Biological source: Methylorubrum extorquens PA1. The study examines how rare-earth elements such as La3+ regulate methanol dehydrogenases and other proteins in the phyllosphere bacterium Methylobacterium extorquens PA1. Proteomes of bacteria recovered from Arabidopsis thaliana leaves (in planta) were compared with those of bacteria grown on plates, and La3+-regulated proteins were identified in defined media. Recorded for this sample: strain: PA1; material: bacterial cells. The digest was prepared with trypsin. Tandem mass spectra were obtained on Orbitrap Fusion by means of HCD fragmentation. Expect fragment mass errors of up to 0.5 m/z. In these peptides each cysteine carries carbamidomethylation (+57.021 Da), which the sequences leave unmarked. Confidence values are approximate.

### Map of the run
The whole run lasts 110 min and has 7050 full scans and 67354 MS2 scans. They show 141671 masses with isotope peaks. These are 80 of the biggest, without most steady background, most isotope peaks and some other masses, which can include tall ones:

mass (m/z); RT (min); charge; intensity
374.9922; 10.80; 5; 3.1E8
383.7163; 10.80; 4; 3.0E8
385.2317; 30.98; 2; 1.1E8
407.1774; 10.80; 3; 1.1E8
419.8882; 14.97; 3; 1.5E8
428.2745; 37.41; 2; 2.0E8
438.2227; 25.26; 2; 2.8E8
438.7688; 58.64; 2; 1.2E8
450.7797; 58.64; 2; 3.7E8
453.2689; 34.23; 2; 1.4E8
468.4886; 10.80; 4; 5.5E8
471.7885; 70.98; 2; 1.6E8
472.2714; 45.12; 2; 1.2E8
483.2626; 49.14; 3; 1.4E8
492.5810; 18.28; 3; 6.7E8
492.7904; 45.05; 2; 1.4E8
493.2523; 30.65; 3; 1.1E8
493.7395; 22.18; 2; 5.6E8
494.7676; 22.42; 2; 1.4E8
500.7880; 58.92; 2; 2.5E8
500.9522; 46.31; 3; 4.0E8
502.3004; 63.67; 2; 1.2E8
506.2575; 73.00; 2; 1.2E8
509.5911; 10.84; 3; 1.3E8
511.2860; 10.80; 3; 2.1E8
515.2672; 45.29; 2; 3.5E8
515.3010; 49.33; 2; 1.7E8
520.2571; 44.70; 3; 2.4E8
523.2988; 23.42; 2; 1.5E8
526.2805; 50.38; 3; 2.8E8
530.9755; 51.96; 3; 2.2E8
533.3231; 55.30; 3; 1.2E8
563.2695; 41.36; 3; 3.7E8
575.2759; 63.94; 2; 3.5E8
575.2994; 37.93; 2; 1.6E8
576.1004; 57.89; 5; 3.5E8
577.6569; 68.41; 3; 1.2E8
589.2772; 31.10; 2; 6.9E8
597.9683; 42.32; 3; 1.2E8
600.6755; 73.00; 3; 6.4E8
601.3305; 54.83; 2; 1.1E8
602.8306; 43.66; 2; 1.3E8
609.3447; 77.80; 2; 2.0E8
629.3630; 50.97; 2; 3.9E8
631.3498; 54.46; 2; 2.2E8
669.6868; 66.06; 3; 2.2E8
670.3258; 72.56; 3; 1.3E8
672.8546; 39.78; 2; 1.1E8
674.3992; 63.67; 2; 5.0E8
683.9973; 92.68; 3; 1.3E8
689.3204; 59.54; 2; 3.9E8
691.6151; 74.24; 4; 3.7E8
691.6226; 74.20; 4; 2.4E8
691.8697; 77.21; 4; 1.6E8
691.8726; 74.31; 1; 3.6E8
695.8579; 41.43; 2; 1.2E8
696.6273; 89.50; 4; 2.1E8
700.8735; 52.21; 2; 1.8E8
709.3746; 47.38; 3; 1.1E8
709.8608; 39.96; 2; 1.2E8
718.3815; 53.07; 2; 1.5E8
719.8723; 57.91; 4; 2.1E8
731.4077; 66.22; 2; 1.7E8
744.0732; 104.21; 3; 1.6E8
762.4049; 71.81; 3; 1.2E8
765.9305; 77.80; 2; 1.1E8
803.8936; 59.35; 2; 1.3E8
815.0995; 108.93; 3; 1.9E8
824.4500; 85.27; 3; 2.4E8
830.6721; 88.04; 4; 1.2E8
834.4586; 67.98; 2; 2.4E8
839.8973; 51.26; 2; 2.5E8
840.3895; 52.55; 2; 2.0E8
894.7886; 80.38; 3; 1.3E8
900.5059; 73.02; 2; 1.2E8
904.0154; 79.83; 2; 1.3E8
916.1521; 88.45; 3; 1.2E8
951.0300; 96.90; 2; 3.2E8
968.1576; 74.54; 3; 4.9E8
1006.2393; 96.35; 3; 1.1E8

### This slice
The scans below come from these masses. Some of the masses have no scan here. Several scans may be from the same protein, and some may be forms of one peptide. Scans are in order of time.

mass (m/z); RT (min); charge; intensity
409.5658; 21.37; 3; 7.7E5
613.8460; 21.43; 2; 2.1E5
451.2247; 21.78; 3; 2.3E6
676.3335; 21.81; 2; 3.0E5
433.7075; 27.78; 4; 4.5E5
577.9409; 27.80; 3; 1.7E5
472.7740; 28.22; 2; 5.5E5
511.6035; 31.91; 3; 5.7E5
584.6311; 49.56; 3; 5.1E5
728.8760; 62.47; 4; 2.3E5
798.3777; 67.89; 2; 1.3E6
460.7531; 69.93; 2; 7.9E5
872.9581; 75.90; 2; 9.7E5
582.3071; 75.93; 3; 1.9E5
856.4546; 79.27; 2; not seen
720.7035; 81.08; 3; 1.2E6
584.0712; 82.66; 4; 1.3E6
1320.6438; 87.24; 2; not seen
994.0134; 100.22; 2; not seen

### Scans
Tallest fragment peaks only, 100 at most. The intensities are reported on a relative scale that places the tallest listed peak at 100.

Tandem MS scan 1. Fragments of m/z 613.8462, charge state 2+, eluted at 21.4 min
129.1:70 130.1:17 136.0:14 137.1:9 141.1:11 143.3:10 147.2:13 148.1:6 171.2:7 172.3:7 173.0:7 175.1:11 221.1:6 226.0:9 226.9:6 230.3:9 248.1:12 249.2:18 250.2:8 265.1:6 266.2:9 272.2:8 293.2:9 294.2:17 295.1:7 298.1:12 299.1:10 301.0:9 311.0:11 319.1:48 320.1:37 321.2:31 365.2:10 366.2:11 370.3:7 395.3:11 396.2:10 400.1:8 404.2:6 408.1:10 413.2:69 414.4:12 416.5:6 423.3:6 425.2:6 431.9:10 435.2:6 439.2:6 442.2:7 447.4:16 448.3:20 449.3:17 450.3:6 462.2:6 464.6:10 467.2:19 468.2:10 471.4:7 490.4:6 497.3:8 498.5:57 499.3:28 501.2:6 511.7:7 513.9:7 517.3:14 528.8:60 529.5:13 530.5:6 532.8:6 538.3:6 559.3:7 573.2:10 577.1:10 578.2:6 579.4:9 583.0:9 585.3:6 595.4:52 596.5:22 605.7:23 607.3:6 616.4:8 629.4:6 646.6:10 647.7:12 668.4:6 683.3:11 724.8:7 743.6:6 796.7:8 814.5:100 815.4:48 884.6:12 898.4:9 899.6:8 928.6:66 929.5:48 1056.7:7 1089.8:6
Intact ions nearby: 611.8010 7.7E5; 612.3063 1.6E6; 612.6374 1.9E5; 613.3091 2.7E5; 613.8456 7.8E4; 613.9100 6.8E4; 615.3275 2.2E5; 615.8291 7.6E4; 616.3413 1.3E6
Ions assigned: [(175.1, "y1"), (404.2, "y4"), (517.3, "y5"), (814.5, "y8"), (928.6, "y9"), (1056.7, "y10"), (528.8, "y10 2+"), (171.2, "b2"), (413.2, "b4"), (629.4, "y6-NH3"), (395.3, "b4-H2O"), (143.3, "a2"), (815.4, "y8 M+1"), (929.5, "y9 M+1")]
Best hit: AVKNPAEIAGTR
Probability correct: 99%

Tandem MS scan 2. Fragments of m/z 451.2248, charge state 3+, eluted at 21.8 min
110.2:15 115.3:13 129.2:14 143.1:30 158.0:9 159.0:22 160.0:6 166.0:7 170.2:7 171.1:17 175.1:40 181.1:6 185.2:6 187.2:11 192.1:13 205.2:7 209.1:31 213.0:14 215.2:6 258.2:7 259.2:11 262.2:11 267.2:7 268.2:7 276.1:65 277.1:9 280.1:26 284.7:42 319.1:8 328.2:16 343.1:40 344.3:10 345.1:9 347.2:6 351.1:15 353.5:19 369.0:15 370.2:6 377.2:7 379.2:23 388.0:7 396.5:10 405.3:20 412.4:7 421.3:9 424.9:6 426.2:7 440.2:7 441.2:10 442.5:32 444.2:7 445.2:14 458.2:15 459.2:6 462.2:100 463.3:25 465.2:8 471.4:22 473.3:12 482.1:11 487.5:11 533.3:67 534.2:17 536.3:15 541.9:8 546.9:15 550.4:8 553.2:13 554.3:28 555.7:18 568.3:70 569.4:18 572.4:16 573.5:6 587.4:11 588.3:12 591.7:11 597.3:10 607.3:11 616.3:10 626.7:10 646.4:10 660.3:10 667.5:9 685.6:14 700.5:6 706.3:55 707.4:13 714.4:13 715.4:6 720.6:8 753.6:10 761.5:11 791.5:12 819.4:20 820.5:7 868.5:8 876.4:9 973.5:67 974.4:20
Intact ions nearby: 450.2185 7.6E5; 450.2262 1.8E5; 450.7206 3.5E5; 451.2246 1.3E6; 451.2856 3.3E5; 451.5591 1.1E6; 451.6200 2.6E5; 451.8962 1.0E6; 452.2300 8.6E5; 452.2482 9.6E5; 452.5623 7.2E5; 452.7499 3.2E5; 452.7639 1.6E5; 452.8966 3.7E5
Ions assigned: [(175.1, "y1"), (276.1, "y2"), (405.3, "y3"), (462.2, "y4"), (533.3, "y5"), (267.2, "y5 2+"), (646.4, "y6"), (761.5, "y7"), (876.4, "y8"), (973.5, "y9"), (487.5, "y9 2+"), (171.1, "b2"), (379.2, "b4"), (706.3, "b7"), (819.4, "b8"), (258.2, "y2-H2O"), (259.2, "y2-NH3"), (444.2, "y4-H2O"), (458.2, "b5-H2O"), (143.1, "a2"), (459.2, "b5-H2O M+1"), (463.3, "y4 M+1"), (534.2, "y5 M+1"), (707.4, "b7 M+1"), (820.5, "b8 M+1"), (974.4, "y9 M+1")]
Best hit: VAAHPDDLAGETR
Probability correct: 99%

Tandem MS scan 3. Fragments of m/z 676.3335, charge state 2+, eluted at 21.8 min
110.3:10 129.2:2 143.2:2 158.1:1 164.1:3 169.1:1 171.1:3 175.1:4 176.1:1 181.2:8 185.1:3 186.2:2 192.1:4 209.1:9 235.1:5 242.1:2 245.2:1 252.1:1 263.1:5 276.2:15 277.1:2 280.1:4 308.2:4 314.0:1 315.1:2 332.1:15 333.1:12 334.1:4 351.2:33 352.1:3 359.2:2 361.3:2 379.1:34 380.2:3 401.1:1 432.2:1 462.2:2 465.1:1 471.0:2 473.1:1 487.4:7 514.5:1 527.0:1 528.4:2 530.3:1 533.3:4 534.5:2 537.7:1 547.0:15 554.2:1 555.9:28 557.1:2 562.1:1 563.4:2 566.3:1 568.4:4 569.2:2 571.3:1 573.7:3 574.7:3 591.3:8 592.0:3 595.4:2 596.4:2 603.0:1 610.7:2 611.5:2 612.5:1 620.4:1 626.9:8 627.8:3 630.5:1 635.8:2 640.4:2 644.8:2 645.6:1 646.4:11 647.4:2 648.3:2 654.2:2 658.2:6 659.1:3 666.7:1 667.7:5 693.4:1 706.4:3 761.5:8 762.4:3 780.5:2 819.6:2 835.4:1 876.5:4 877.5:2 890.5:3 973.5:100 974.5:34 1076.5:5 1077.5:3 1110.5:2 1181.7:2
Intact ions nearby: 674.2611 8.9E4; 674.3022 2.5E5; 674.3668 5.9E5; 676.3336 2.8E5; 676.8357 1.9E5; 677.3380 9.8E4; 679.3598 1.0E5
The same neutral mass as scan 2, at another charge and at about the same time. Recurring here: scan 2's y1, y2, y5, y6, y7, y8, y9 and y9 2+.
Ions assigned: [(175.1, "y1"), (276.2, "y2"), (533.3, "y5"), (646.4, "y6"), (761.5, "y7"), (876.5, "y8"), (973.5, "y9"), (487.4, "y9 2+"), (1110.5, "y10"), (555.9, "y10 2+"), (1181.7, "y11"), (626.9, "y12 2+"), (171.1, "b2"), (379.1, "b4"), (591.3, "b6"), (706.4, "b7"), (890.5, "b9"), (1076.5, "b11"), (547.0, "y10-H2O 2+"), (143.2, "a2"), (351.2, "a4"), (380.2, "b4 M+1"), (534.5, "y5 M+1"), (647.4, "y6 M+1"), (762.4, "y7 M+1"), (877.5, "y8 M+1"), (974.5, "y9 M+1"), (1077.5, "b11 M+1")]
Best hit: VAAHPDDLAGETR
Probability correct: 99%

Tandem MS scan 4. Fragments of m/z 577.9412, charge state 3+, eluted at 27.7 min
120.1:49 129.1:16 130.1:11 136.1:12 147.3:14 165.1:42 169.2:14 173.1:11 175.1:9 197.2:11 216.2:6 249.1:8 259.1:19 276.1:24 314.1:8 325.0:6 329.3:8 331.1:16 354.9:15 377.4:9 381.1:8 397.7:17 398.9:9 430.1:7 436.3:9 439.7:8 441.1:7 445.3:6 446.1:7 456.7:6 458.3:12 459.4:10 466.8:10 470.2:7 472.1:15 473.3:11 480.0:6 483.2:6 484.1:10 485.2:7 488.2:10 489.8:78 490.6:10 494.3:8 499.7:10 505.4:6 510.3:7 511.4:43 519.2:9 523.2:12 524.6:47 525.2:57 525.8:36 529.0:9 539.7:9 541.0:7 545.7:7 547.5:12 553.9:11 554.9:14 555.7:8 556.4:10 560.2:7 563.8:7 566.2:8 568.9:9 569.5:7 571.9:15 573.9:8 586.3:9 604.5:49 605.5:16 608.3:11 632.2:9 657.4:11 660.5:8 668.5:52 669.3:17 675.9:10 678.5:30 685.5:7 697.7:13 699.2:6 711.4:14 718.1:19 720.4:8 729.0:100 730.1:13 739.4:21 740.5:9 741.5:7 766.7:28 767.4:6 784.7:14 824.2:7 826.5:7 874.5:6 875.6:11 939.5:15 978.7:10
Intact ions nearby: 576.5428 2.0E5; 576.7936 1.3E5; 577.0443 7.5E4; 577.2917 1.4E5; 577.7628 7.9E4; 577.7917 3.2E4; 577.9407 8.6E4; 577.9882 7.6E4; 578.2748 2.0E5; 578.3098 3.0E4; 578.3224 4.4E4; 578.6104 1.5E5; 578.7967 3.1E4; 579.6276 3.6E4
Ions assigned: [(175.1, "y1"), (458.3, "y4"), (586.3, "y5"), (657.4, "y6"), (329.3, "y6 2+"), (489.8, "y9 2+"), (547.5, "y10 2+"), (604.5, "y11 2+"), (678.5, "y12 2+"), (729.0, "y13 2+"), (276.1, "b2"), (573.9, "b10 2+"), (120.1, "F immonium")]
Best hit: FQTFDDPSHAKGPER
Probability correct: 99%

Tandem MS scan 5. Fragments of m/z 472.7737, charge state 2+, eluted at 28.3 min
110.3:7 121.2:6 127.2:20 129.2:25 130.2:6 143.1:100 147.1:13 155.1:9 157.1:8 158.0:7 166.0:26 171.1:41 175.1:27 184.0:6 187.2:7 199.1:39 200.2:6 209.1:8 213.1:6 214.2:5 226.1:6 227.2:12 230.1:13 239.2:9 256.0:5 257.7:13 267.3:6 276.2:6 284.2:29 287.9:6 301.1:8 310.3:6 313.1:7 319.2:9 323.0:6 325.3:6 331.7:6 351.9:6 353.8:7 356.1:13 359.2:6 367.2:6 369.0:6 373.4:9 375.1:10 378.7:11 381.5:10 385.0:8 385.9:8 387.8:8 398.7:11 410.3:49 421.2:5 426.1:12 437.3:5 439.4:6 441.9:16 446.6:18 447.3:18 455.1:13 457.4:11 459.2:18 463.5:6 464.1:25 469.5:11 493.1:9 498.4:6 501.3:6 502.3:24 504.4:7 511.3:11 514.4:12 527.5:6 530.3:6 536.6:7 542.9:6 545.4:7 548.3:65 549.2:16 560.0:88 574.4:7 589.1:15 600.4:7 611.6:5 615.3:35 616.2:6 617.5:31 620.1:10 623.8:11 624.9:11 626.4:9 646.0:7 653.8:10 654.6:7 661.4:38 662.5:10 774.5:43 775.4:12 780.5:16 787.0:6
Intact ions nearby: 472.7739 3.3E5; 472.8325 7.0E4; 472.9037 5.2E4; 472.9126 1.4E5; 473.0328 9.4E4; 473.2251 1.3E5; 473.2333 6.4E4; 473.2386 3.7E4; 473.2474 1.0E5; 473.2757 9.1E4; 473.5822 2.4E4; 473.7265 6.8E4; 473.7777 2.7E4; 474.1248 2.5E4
Ions assigned: [(147.1, "y1"), (319.2, "y3"), (447.3, "y5"), (548.3, "y6"), (661.4, "y7"), (774.5, "y8"), (387.8, "y8 2+"), (171.1, "b2"), (284.2, "b3"), (498.4, "b5"), (626.4, "b7"), (129.2, "y1-H2O"), (530.3, "y6-H2O"), (780.5, "b9-H2O"), (143.1, "a2"), (549.2, "y6 M+1"), (662.5, "y7 M+1"), (775.4, "y8 M+1")]
Best hit: AVIITGAGDK
Probability correct: 99%

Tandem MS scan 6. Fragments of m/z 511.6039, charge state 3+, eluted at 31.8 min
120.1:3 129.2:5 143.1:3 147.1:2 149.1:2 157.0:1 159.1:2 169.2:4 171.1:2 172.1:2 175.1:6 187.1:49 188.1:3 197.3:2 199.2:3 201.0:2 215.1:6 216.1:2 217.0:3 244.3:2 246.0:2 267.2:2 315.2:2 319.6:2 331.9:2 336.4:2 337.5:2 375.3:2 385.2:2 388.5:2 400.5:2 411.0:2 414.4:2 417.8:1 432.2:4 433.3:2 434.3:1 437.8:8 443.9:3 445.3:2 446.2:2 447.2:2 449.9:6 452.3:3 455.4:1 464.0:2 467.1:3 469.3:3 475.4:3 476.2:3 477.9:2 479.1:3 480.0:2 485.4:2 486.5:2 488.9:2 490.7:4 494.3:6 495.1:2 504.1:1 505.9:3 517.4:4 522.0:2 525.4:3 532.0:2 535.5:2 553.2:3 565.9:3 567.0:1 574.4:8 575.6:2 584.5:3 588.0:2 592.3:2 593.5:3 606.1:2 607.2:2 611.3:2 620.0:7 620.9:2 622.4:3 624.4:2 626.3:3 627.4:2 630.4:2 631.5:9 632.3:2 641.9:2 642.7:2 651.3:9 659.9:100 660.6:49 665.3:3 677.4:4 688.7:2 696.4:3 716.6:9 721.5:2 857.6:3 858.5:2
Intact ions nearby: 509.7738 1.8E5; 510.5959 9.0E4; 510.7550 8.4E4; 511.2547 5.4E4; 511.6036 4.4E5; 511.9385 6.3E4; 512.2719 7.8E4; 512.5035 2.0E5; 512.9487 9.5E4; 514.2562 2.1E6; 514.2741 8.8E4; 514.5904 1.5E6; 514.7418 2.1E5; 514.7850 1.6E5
Ions assigned: [(175.1, "y1"), (574.4, "y9 2+"), (631.5, "y10 2+"), (659.9, "y11 2+"), (716.6, "y12 2+"), (215.1, "b2"), (187.1, "a2"), (437.8, "y7 2+ or b8 2+"), (651.3, "y11-H2O 2+ or y11-NH3 2+")]
Best hit: TLGNCLSQNTLRR
Probability correct: 99%

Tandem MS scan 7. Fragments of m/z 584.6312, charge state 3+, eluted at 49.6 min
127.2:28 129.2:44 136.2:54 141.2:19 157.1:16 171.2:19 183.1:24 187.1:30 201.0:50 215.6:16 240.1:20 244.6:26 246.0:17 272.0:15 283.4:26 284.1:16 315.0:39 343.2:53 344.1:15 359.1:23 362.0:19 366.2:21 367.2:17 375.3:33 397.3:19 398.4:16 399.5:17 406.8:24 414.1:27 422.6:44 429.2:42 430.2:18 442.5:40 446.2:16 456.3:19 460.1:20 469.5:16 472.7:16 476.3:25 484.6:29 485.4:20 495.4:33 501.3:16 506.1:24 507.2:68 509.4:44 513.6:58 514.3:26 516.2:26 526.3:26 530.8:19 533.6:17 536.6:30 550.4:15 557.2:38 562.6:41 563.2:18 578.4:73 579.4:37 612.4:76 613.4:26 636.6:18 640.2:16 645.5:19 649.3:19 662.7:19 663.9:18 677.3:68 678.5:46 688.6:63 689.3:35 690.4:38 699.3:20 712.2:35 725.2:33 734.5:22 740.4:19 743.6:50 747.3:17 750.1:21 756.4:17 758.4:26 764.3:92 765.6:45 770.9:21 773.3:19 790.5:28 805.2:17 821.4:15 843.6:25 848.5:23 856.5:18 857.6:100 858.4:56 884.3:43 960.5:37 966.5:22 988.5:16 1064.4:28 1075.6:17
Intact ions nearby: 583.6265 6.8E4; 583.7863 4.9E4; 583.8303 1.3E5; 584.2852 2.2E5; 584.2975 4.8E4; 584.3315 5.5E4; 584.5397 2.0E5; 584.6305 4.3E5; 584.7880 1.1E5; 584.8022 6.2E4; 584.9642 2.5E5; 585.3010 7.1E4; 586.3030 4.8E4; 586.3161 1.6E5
Ions assigned: [(507.2, "y5"), (578.4, "y6"), (677.3, "y7"), (764.3, "y8"), (612.4, "b6"), (743.6, "b7"), (857.6, "b8"), (429.2, "b8 2+"), (988.5, "b9"), (1075.6, "b10"), (129.2, "a1 or y1-H2O"), (579.4, "y6 M+1"), (613.4, "b6 M+1"), (858.4, "b8 M+1")]
Best hit: RLGADVMNMSVASSSVK
Probability correct: 99%

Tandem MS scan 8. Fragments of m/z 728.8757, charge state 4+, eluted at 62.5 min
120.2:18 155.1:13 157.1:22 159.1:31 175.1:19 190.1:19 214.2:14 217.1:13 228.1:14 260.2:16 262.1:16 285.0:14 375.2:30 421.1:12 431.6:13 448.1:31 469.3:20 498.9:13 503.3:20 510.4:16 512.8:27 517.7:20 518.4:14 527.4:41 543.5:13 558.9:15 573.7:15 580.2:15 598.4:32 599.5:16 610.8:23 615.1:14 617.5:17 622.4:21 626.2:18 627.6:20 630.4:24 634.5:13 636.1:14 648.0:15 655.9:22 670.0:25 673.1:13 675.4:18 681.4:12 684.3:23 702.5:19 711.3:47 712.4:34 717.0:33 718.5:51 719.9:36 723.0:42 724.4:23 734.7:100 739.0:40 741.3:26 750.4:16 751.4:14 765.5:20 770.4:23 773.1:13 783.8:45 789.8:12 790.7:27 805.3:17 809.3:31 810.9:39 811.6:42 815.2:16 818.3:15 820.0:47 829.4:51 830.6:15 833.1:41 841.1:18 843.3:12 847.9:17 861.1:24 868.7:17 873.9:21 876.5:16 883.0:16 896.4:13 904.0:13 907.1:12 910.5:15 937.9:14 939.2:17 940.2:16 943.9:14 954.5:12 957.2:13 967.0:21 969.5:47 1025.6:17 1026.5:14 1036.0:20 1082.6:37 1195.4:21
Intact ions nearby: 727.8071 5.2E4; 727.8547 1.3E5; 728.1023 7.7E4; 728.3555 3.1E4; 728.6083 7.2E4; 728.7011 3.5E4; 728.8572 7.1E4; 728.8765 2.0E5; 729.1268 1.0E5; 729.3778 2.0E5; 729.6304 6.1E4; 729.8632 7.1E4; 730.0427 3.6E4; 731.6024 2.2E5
Ions assigned: [(175.1, "y1"), (527.4, "y5"), (598.4, "y6"), (711.3, "y7"), (810.9, "y15 2+"), (939.2, "y18 2+"), (783.8, "y23 3+"), (829.4, "y24 3+"), (157.1, "a2 or y1-H2O"), (159.1, "W immonium"), (599.5, "y6 M+1")]
Best hit: ALWGHAVETAAGKDTPSGHWEIAGVPVR
Probability correct: 99%

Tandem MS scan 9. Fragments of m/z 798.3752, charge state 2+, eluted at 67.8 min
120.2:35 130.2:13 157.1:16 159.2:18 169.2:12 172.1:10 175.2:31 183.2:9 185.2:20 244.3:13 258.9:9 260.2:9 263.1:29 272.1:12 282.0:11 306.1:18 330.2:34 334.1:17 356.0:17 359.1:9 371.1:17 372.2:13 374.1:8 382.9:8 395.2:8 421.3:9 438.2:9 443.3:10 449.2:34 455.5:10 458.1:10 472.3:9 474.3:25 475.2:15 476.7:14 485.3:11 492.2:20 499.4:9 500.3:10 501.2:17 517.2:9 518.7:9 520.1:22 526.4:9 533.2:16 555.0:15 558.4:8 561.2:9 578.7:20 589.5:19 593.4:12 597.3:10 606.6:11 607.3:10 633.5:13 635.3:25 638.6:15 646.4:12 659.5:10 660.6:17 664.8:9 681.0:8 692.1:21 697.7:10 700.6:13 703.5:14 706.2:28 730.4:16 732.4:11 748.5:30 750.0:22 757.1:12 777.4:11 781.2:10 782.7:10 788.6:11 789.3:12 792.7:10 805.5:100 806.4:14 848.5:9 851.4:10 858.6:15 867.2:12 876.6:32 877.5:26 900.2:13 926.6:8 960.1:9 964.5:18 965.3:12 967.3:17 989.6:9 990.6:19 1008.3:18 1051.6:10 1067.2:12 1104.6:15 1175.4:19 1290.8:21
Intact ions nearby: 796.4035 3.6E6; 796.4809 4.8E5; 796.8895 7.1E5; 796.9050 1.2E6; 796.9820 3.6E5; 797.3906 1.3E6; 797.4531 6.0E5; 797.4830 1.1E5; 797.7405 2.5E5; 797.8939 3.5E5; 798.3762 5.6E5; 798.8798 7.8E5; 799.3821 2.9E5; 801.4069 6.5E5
Ions assigned: [(175.2, "y1"), (635.3, "y6"), (748.5, "y7"), (805.5, "y8"), (876.6, "y9"), (989.6, "y10"), (1104.6, "y11"), (1290.8, "y13"), (159.2, "b2"), (306.1, "b3"), (421.3, "b4"), (492.2, "b5"), (607.3, "b6"), (848.5, "b9"), (730.4, "y7-H2O"), (474.3, "b5-H2O"), (120.2, "F immonium"), (806.4, "y8 M+1")]
Best hit: SAFDADLAGLCTGAAR
Probability correct: 99%

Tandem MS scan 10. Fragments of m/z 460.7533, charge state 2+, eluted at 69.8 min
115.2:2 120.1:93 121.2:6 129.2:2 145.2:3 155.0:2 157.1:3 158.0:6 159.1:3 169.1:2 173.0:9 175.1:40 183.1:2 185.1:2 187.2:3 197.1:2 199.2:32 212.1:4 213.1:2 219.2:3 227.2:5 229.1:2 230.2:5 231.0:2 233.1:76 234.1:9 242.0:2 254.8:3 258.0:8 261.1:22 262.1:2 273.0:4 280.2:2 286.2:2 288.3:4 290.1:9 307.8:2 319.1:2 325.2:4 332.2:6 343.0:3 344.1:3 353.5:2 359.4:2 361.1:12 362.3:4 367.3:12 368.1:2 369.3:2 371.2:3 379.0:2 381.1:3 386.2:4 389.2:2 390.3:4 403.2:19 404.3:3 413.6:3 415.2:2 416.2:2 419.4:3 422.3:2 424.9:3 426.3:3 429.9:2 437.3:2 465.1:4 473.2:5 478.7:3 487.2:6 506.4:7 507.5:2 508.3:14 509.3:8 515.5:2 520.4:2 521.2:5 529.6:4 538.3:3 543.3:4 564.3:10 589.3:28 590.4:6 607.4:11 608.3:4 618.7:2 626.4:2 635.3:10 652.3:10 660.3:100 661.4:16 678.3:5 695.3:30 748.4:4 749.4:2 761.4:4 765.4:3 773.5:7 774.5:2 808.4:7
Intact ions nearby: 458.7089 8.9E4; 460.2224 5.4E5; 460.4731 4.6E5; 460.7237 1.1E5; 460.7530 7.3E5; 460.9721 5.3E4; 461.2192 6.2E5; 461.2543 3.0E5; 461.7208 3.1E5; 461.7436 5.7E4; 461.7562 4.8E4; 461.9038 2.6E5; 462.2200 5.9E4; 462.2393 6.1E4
Ions assigned: [(175.1, "y1"), (290.1, "y2"), (403.2, "y3"), (589.3, "y4"), (660.3, "y5"), (261.1, "b2"), (332.2, "b3"), (157.1, "y1-H2O"), (158.0, "y1-NH3"), (386.2, "y3-NH3"), (233.1, "a2"), (404.3, "y3 M+1"), (590.4, "y4 M+1"), (661.4, "y5 M+1")]
Best hit: FLAWLDR
Probability correct: 95%

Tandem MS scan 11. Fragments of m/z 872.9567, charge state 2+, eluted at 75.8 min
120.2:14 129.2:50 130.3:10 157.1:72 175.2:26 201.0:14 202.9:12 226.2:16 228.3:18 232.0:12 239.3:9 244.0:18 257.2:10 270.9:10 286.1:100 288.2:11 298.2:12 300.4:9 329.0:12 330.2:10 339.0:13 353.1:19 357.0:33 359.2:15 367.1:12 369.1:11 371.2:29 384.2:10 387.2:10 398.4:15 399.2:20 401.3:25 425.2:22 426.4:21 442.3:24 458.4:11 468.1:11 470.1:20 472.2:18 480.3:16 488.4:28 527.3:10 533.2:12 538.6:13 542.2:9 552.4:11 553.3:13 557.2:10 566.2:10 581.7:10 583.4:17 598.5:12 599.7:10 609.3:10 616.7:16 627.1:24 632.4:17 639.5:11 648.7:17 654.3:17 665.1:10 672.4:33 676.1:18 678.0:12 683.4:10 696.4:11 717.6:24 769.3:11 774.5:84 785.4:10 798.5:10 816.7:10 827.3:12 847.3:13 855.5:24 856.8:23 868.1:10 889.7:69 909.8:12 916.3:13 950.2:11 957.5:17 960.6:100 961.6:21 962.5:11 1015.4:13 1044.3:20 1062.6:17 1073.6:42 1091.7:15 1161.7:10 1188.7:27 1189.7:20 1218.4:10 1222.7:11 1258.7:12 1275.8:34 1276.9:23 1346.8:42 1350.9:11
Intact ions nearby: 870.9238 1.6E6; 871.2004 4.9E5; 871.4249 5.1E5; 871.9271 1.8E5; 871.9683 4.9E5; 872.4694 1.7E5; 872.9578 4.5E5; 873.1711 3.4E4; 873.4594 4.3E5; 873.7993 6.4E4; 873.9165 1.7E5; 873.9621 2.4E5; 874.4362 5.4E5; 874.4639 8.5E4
Ions assigned: [(175.2, "y1"), (288.2, "y2"), (401.3, "y3"), (488.4, "y4"), (717.6, "y6"), (774.5, "y7"), (889.7, "y8"), (960.6, "y9"), (1073.6, "y10"), (1188.7, "y11"), (1275.8, "y12"), (1346.8, "y13"), (157.1, "b2"), (286.1, "b3"), (399.2, "b4"), (557.2, "b6"), (672.4, "b7"), (785.4, "b8"), (598.5, "y5-H2O"), (1258.7, "y12-NH3"), (654.3, "b7-H2O"), (129.2, "a2"), (442.3, "a5"), (961.6, "y9 M+1"), (1189.7, "y11 M+1"), (1276.9, "y12 M+1")]
Best hit: GVEIASDIADGTQSLIR
Probability correct: 99%

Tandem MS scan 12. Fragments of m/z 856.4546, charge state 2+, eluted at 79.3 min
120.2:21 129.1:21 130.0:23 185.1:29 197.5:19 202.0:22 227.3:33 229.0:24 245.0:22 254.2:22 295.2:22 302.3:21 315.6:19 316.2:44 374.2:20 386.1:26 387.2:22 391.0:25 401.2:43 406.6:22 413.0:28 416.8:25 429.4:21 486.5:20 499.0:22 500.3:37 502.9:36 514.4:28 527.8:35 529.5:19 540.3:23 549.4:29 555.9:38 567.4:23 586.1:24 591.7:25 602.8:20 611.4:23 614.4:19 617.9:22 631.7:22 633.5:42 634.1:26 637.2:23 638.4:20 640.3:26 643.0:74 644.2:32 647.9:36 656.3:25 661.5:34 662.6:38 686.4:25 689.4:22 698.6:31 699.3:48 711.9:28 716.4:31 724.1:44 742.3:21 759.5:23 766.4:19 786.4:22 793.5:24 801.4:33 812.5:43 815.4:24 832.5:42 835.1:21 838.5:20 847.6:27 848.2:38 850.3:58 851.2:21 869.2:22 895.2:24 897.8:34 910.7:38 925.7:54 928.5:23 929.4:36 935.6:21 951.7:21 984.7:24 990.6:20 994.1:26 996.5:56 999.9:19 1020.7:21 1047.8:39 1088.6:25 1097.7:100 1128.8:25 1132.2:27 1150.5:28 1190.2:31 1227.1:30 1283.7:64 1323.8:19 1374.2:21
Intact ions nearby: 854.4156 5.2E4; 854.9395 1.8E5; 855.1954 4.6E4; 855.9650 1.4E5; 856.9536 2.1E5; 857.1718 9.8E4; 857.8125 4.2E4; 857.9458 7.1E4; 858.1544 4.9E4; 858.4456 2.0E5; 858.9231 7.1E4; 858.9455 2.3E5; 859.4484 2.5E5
Ions assigned: [(611.4, "y5"), (698.6, "y6"), (812.5, "y7"), (925.7, "y8"), (996.5, "y9"), (499.0, "y9 2+"), (1097.7, "y10"), (549.4, "y10 2+"), (1283.7, "y11"), (699.3, "y12 2+"), (185.1, "b2"), (316.2, "b3"), (429.4, "b4"), (716.4, "b6"), (295.2, "y2-NH3"), (847.6, "p-H2O 2+")]
Best hit: ALMLWTALNSDIAHR
Probability correct: 98%

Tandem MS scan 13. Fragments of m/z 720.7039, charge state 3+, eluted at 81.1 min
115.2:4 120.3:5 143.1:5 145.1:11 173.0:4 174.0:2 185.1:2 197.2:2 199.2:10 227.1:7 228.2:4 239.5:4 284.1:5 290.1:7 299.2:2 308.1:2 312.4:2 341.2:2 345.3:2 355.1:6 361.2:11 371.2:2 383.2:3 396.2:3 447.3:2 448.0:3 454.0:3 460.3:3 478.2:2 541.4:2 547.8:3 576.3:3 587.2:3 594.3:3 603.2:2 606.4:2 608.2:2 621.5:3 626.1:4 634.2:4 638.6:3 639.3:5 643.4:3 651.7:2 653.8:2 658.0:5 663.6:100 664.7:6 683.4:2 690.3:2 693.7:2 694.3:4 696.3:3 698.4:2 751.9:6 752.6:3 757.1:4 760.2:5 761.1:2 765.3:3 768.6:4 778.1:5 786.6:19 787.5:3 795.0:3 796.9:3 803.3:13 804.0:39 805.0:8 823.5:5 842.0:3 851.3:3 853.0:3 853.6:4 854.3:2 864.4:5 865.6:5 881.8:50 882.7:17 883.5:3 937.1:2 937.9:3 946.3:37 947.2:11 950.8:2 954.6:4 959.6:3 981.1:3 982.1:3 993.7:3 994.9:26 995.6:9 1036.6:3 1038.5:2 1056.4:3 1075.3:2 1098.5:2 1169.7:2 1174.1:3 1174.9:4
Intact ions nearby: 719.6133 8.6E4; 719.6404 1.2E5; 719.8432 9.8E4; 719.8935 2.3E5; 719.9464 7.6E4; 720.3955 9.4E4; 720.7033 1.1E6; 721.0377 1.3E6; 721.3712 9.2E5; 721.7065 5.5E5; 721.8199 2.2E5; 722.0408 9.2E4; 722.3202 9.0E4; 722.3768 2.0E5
Ions assigned: [(803.3, "y14 2+"), (881.8, "y16 2+"), (946.3, "y17 2+"), (994.9, "y18 2+"), (173.0, "b2"), (145.1, "a2"), (663.6, "b14 2+ or y18 3+")]
Best hit: TAPEGVSEIAAVEALEDFRR
Probability correct: 99%

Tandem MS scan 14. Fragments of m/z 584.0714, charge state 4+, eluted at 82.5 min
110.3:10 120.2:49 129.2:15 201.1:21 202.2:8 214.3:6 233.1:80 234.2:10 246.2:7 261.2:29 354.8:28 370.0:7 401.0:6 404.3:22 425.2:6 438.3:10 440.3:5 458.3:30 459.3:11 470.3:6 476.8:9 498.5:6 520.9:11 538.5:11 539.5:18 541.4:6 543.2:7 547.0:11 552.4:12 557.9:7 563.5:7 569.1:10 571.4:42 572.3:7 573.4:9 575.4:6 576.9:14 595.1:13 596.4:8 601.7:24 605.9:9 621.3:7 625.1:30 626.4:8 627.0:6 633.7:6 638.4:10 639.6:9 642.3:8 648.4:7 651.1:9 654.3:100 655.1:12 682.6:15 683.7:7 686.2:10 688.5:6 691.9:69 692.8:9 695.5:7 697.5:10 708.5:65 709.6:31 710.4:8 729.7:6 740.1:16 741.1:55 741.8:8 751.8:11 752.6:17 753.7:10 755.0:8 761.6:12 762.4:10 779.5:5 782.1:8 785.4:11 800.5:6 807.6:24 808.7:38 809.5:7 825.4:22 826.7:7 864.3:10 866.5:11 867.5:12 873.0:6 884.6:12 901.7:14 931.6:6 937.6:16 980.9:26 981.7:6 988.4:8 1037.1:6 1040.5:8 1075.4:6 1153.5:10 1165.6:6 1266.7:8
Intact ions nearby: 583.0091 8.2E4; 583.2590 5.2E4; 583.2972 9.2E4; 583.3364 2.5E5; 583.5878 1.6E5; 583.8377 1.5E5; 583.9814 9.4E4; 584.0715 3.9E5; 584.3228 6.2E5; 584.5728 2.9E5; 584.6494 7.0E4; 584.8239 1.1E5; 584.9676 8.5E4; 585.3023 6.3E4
Ions assigned: [(246.2, "y2"), (458.3, "y4"), (571.4, "y5"), (708.5, "y6"), (354.8, "y6 2+"), (807.6, "y7"), (404.3, "y7 2+"), (682.6, "y12 2+"), (740.1, "y13 2+"), (808.7, "y14 2+"), (539.5, "y14 3+"), (901.7, "y16 2+"), (625.1, "y17 3+"), (980.9, "y18 2+"), (654.3, "y18 3+"), (1037.1, "y19 2+"), (691.9, "y19 3+"), (741.1, "y20 3+"), (261.2, "b2"), (440.3, "y4-H2O"), (573.4, "y10-H2O 2+"), (755.0, "b14-H2O 2+"), (233.1, "a2"), (120.2, "F immonium"), (459.3, "y4 M+1"), (572.3, "y5 M+1"), (709.6, "y6 M+1")]
Best hit: IFISAGEHDLSENIVHLVIAR
Probability correct: 99%

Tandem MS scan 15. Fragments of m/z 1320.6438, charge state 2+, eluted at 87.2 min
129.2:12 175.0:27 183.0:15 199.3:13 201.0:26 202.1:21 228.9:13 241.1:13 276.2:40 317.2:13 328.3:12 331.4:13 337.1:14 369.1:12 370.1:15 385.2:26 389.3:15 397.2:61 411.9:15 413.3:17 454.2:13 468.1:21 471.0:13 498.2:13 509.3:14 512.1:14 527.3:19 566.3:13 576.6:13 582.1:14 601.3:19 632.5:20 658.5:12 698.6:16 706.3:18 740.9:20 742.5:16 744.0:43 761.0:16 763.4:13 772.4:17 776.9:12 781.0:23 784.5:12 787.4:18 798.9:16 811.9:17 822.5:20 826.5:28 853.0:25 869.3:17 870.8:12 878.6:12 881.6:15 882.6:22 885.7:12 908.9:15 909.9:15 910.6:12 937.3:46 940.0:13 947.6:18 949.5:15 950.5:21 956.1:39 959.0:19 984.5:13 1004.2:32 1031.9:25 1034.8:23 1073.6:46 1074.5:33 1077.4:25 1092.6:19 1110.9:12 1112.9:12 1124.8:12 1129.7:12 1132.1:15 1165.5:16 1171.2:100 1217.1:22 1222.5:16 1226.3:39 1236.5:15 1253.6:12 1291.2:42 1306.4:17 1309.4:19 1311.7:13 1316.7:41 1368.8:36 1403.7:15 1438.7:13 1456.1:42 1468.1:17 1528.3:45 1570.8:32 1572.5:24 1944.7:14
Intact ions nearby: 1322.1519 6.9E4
Ions assigned: [(175.0, "y1"), (276.2, "y2"), (389.3, "y3"), (706.3, "y6"), (763.4, "y7"), (878.6, "y8"), (949.5, "y9"), (1368.8, "y13"), (1456.1, "y14"), (1570.8, "y15"), (1438.7, "y14-NH3"), (566.3, "b6-H2O"), (826.5, "b8-H2O")]
Best hit: TAQPGELFLIDSGAQYADGTTDITR
Probability correct: 98%

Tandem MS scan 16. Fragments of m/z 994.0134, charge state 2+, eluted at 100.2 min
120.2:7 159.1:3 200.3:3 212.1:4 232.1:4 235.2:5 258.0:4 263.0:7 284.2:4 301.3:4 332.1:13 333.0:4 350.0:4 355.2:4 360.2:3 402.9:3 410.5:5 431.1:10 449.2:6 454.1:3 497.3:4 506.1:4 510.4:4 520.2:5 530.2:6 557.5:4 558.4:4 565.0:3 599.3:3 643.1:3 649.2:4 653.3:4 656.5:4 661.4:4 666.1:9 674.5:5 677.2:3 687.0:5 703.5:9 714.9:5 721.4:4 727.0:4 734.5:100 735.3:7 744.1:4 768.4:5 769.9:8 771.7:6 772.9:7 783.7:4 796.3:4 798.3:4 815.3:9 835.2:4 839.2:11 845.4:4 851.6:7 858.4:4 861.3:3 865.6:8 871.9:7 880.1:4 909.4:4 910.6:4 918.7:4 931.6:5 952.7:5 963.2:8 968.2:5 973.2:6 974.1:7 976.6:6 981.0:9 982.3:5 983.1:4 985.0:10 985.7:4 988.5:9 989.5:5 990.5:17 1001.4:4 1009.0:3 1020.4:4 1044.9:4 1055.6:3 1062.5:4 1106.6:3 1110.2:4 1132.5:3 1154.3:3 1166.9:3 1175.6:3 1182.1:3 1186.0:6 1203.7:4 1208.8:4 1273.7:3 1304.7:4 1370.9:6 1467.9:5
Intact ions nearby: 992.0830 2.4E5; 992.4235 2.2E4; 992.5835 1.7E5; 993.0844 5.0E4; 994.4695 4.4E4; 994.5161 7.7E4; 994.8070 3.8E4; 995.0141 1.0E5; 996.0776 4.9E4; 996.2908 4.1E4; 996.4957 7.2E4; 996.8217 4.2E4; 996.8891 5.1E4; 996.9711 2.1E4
Ions assigned: [(232.1, "y2"), (703.5, "y7"), (931.6, "y9"), (1273.7, "y13"), (1370.9, "y14"), (1467.9, "y15"), (734.5, "y15 2+"), (769.9, "y16 2+"), (263.0, "b2"), (449.2, "b4"), (520.2, "b5"), (332.1, "b3-H2O"), (431.1, "b4-H2O"), (599.3, "b6-H2O"), (235.2, "a2"), (985.0, "p-H2O 2+"), (120.2, "F immonium")]
Best hit: DFSVAPPAGTLLDGLETAGR
Probability correct: 99%

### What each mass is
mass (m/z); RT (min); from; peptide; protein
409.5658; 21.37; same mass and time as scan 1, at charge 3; AVKNPAEIAGTR; Aminopeptidase (A0A2N9AJ98)
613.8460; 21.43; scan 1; AVKNPAEIAGTR; Aminopeptidase (A0A2N9AJ98)
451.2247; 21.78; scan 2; VAAHPDDLAGETR; Aminopeptidase (A0A2N9AJ98)
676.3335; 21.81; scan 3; VAAHPDDLAGETR; Aminopeptidase (A0A2N9AJ98)
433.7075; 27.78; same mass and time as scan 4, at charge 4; FQTFDDPSHAKGPER; Aminopeptidase (A0A2N9AJ98)
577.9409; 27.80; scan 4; FQTFDDPSHAKGPER; Aminopeptidase (A0A2N9AJ98)
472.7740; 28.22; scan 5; AVIITGAGDK; Enoyl-CoA hydratase/isomerase family protein (A0AAX3WGE5)
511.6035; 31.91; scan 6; TLGNCLSQNTLRR; Enoyl-CoA hydratase/isomerase family protein (A0AAX3WGE5)
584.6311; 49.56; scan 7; RLGADVMNMSVASSSVK; pyrB
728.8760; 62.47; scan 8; ALWGHAVETAAGKDTPSGHWEIAGVPVR; deoB
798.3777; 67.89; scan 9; SAFDADLAGLCTGAAR; Aminopeptidase (A0A2N9AJ98)
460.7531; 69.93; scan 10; FLAWLDR; Aminopeptidase (A0A2N9AJ98)
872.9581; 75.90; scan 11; GVEIASDIADGTQSLIR; pyrB
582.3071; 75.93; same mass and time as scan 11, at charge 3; GVEIASDIADGTQSLIR; pyrB
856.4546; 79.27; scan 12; ALMLWTALNSDIAHR; 3-methylmercaptopropionyl-CoA dehydrogenase (A0AAX3WA21)
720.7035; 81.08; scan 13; TAPEGVSEIAAVEALEDFRR; Aminopeptidase (A0A2N9AJ98)
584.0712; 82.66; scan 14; IFISAGEHDLSENIVHLVIAR; 3-methylmercaptopropionyl-CoA dehydrogenase (A0AAX3WA21)
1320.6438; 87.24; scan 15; TAQPGELFLIDSGAQYADGTTDITR; Aminopeptidase (A0A2N9AJ98)
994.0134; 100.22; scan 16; DFSVAPPAGTLLDGLETAGR; deoB

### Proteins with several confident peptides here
- Scans 1, 2, 3, 4, 9, 10, 13 and 15: 7 peptides of Aminopeptidase (TK0001_0833, A0A2N9AJ98, Methylorubrum extorquens). These scans cover residues 8-22, 172-184, 267-282, 317-328, 341-367 and 401-425 of its 612 residues.
- Scans 5 and 6: 2 peptides of Enoyl-CoA hydratase/isomerase family protein (KEC54_26605, A0AAX3WGE5, Methylorubrum extorquens). These scans cover residues 59-68 and 146-158 of its 274 residues.
- Scans 7 and 11: 2 peptides of Aspartate carbamoyltransferase catalytic subunit (pyrB, A9W737, Methylorubrum extorquens). These scans cover residues 75-91 and 275-291 of its 315 residues.
- Scans 8 and 16: 2 peptides of Phosphopentomutase (deoB, A9W427, Methylorubrum extorquens). These scans cover residues 86-113 and 232-251 of its 406 residues.
- Scans 12 and 14: 2 peptides of 3-methylmercaptopropionyl-CoA dehydrogenase (KEC54_17895, A0AAX3WA21, Methylorubrum extorquens). These scans cover residues 196-216 and 362-376 of its 596 residues.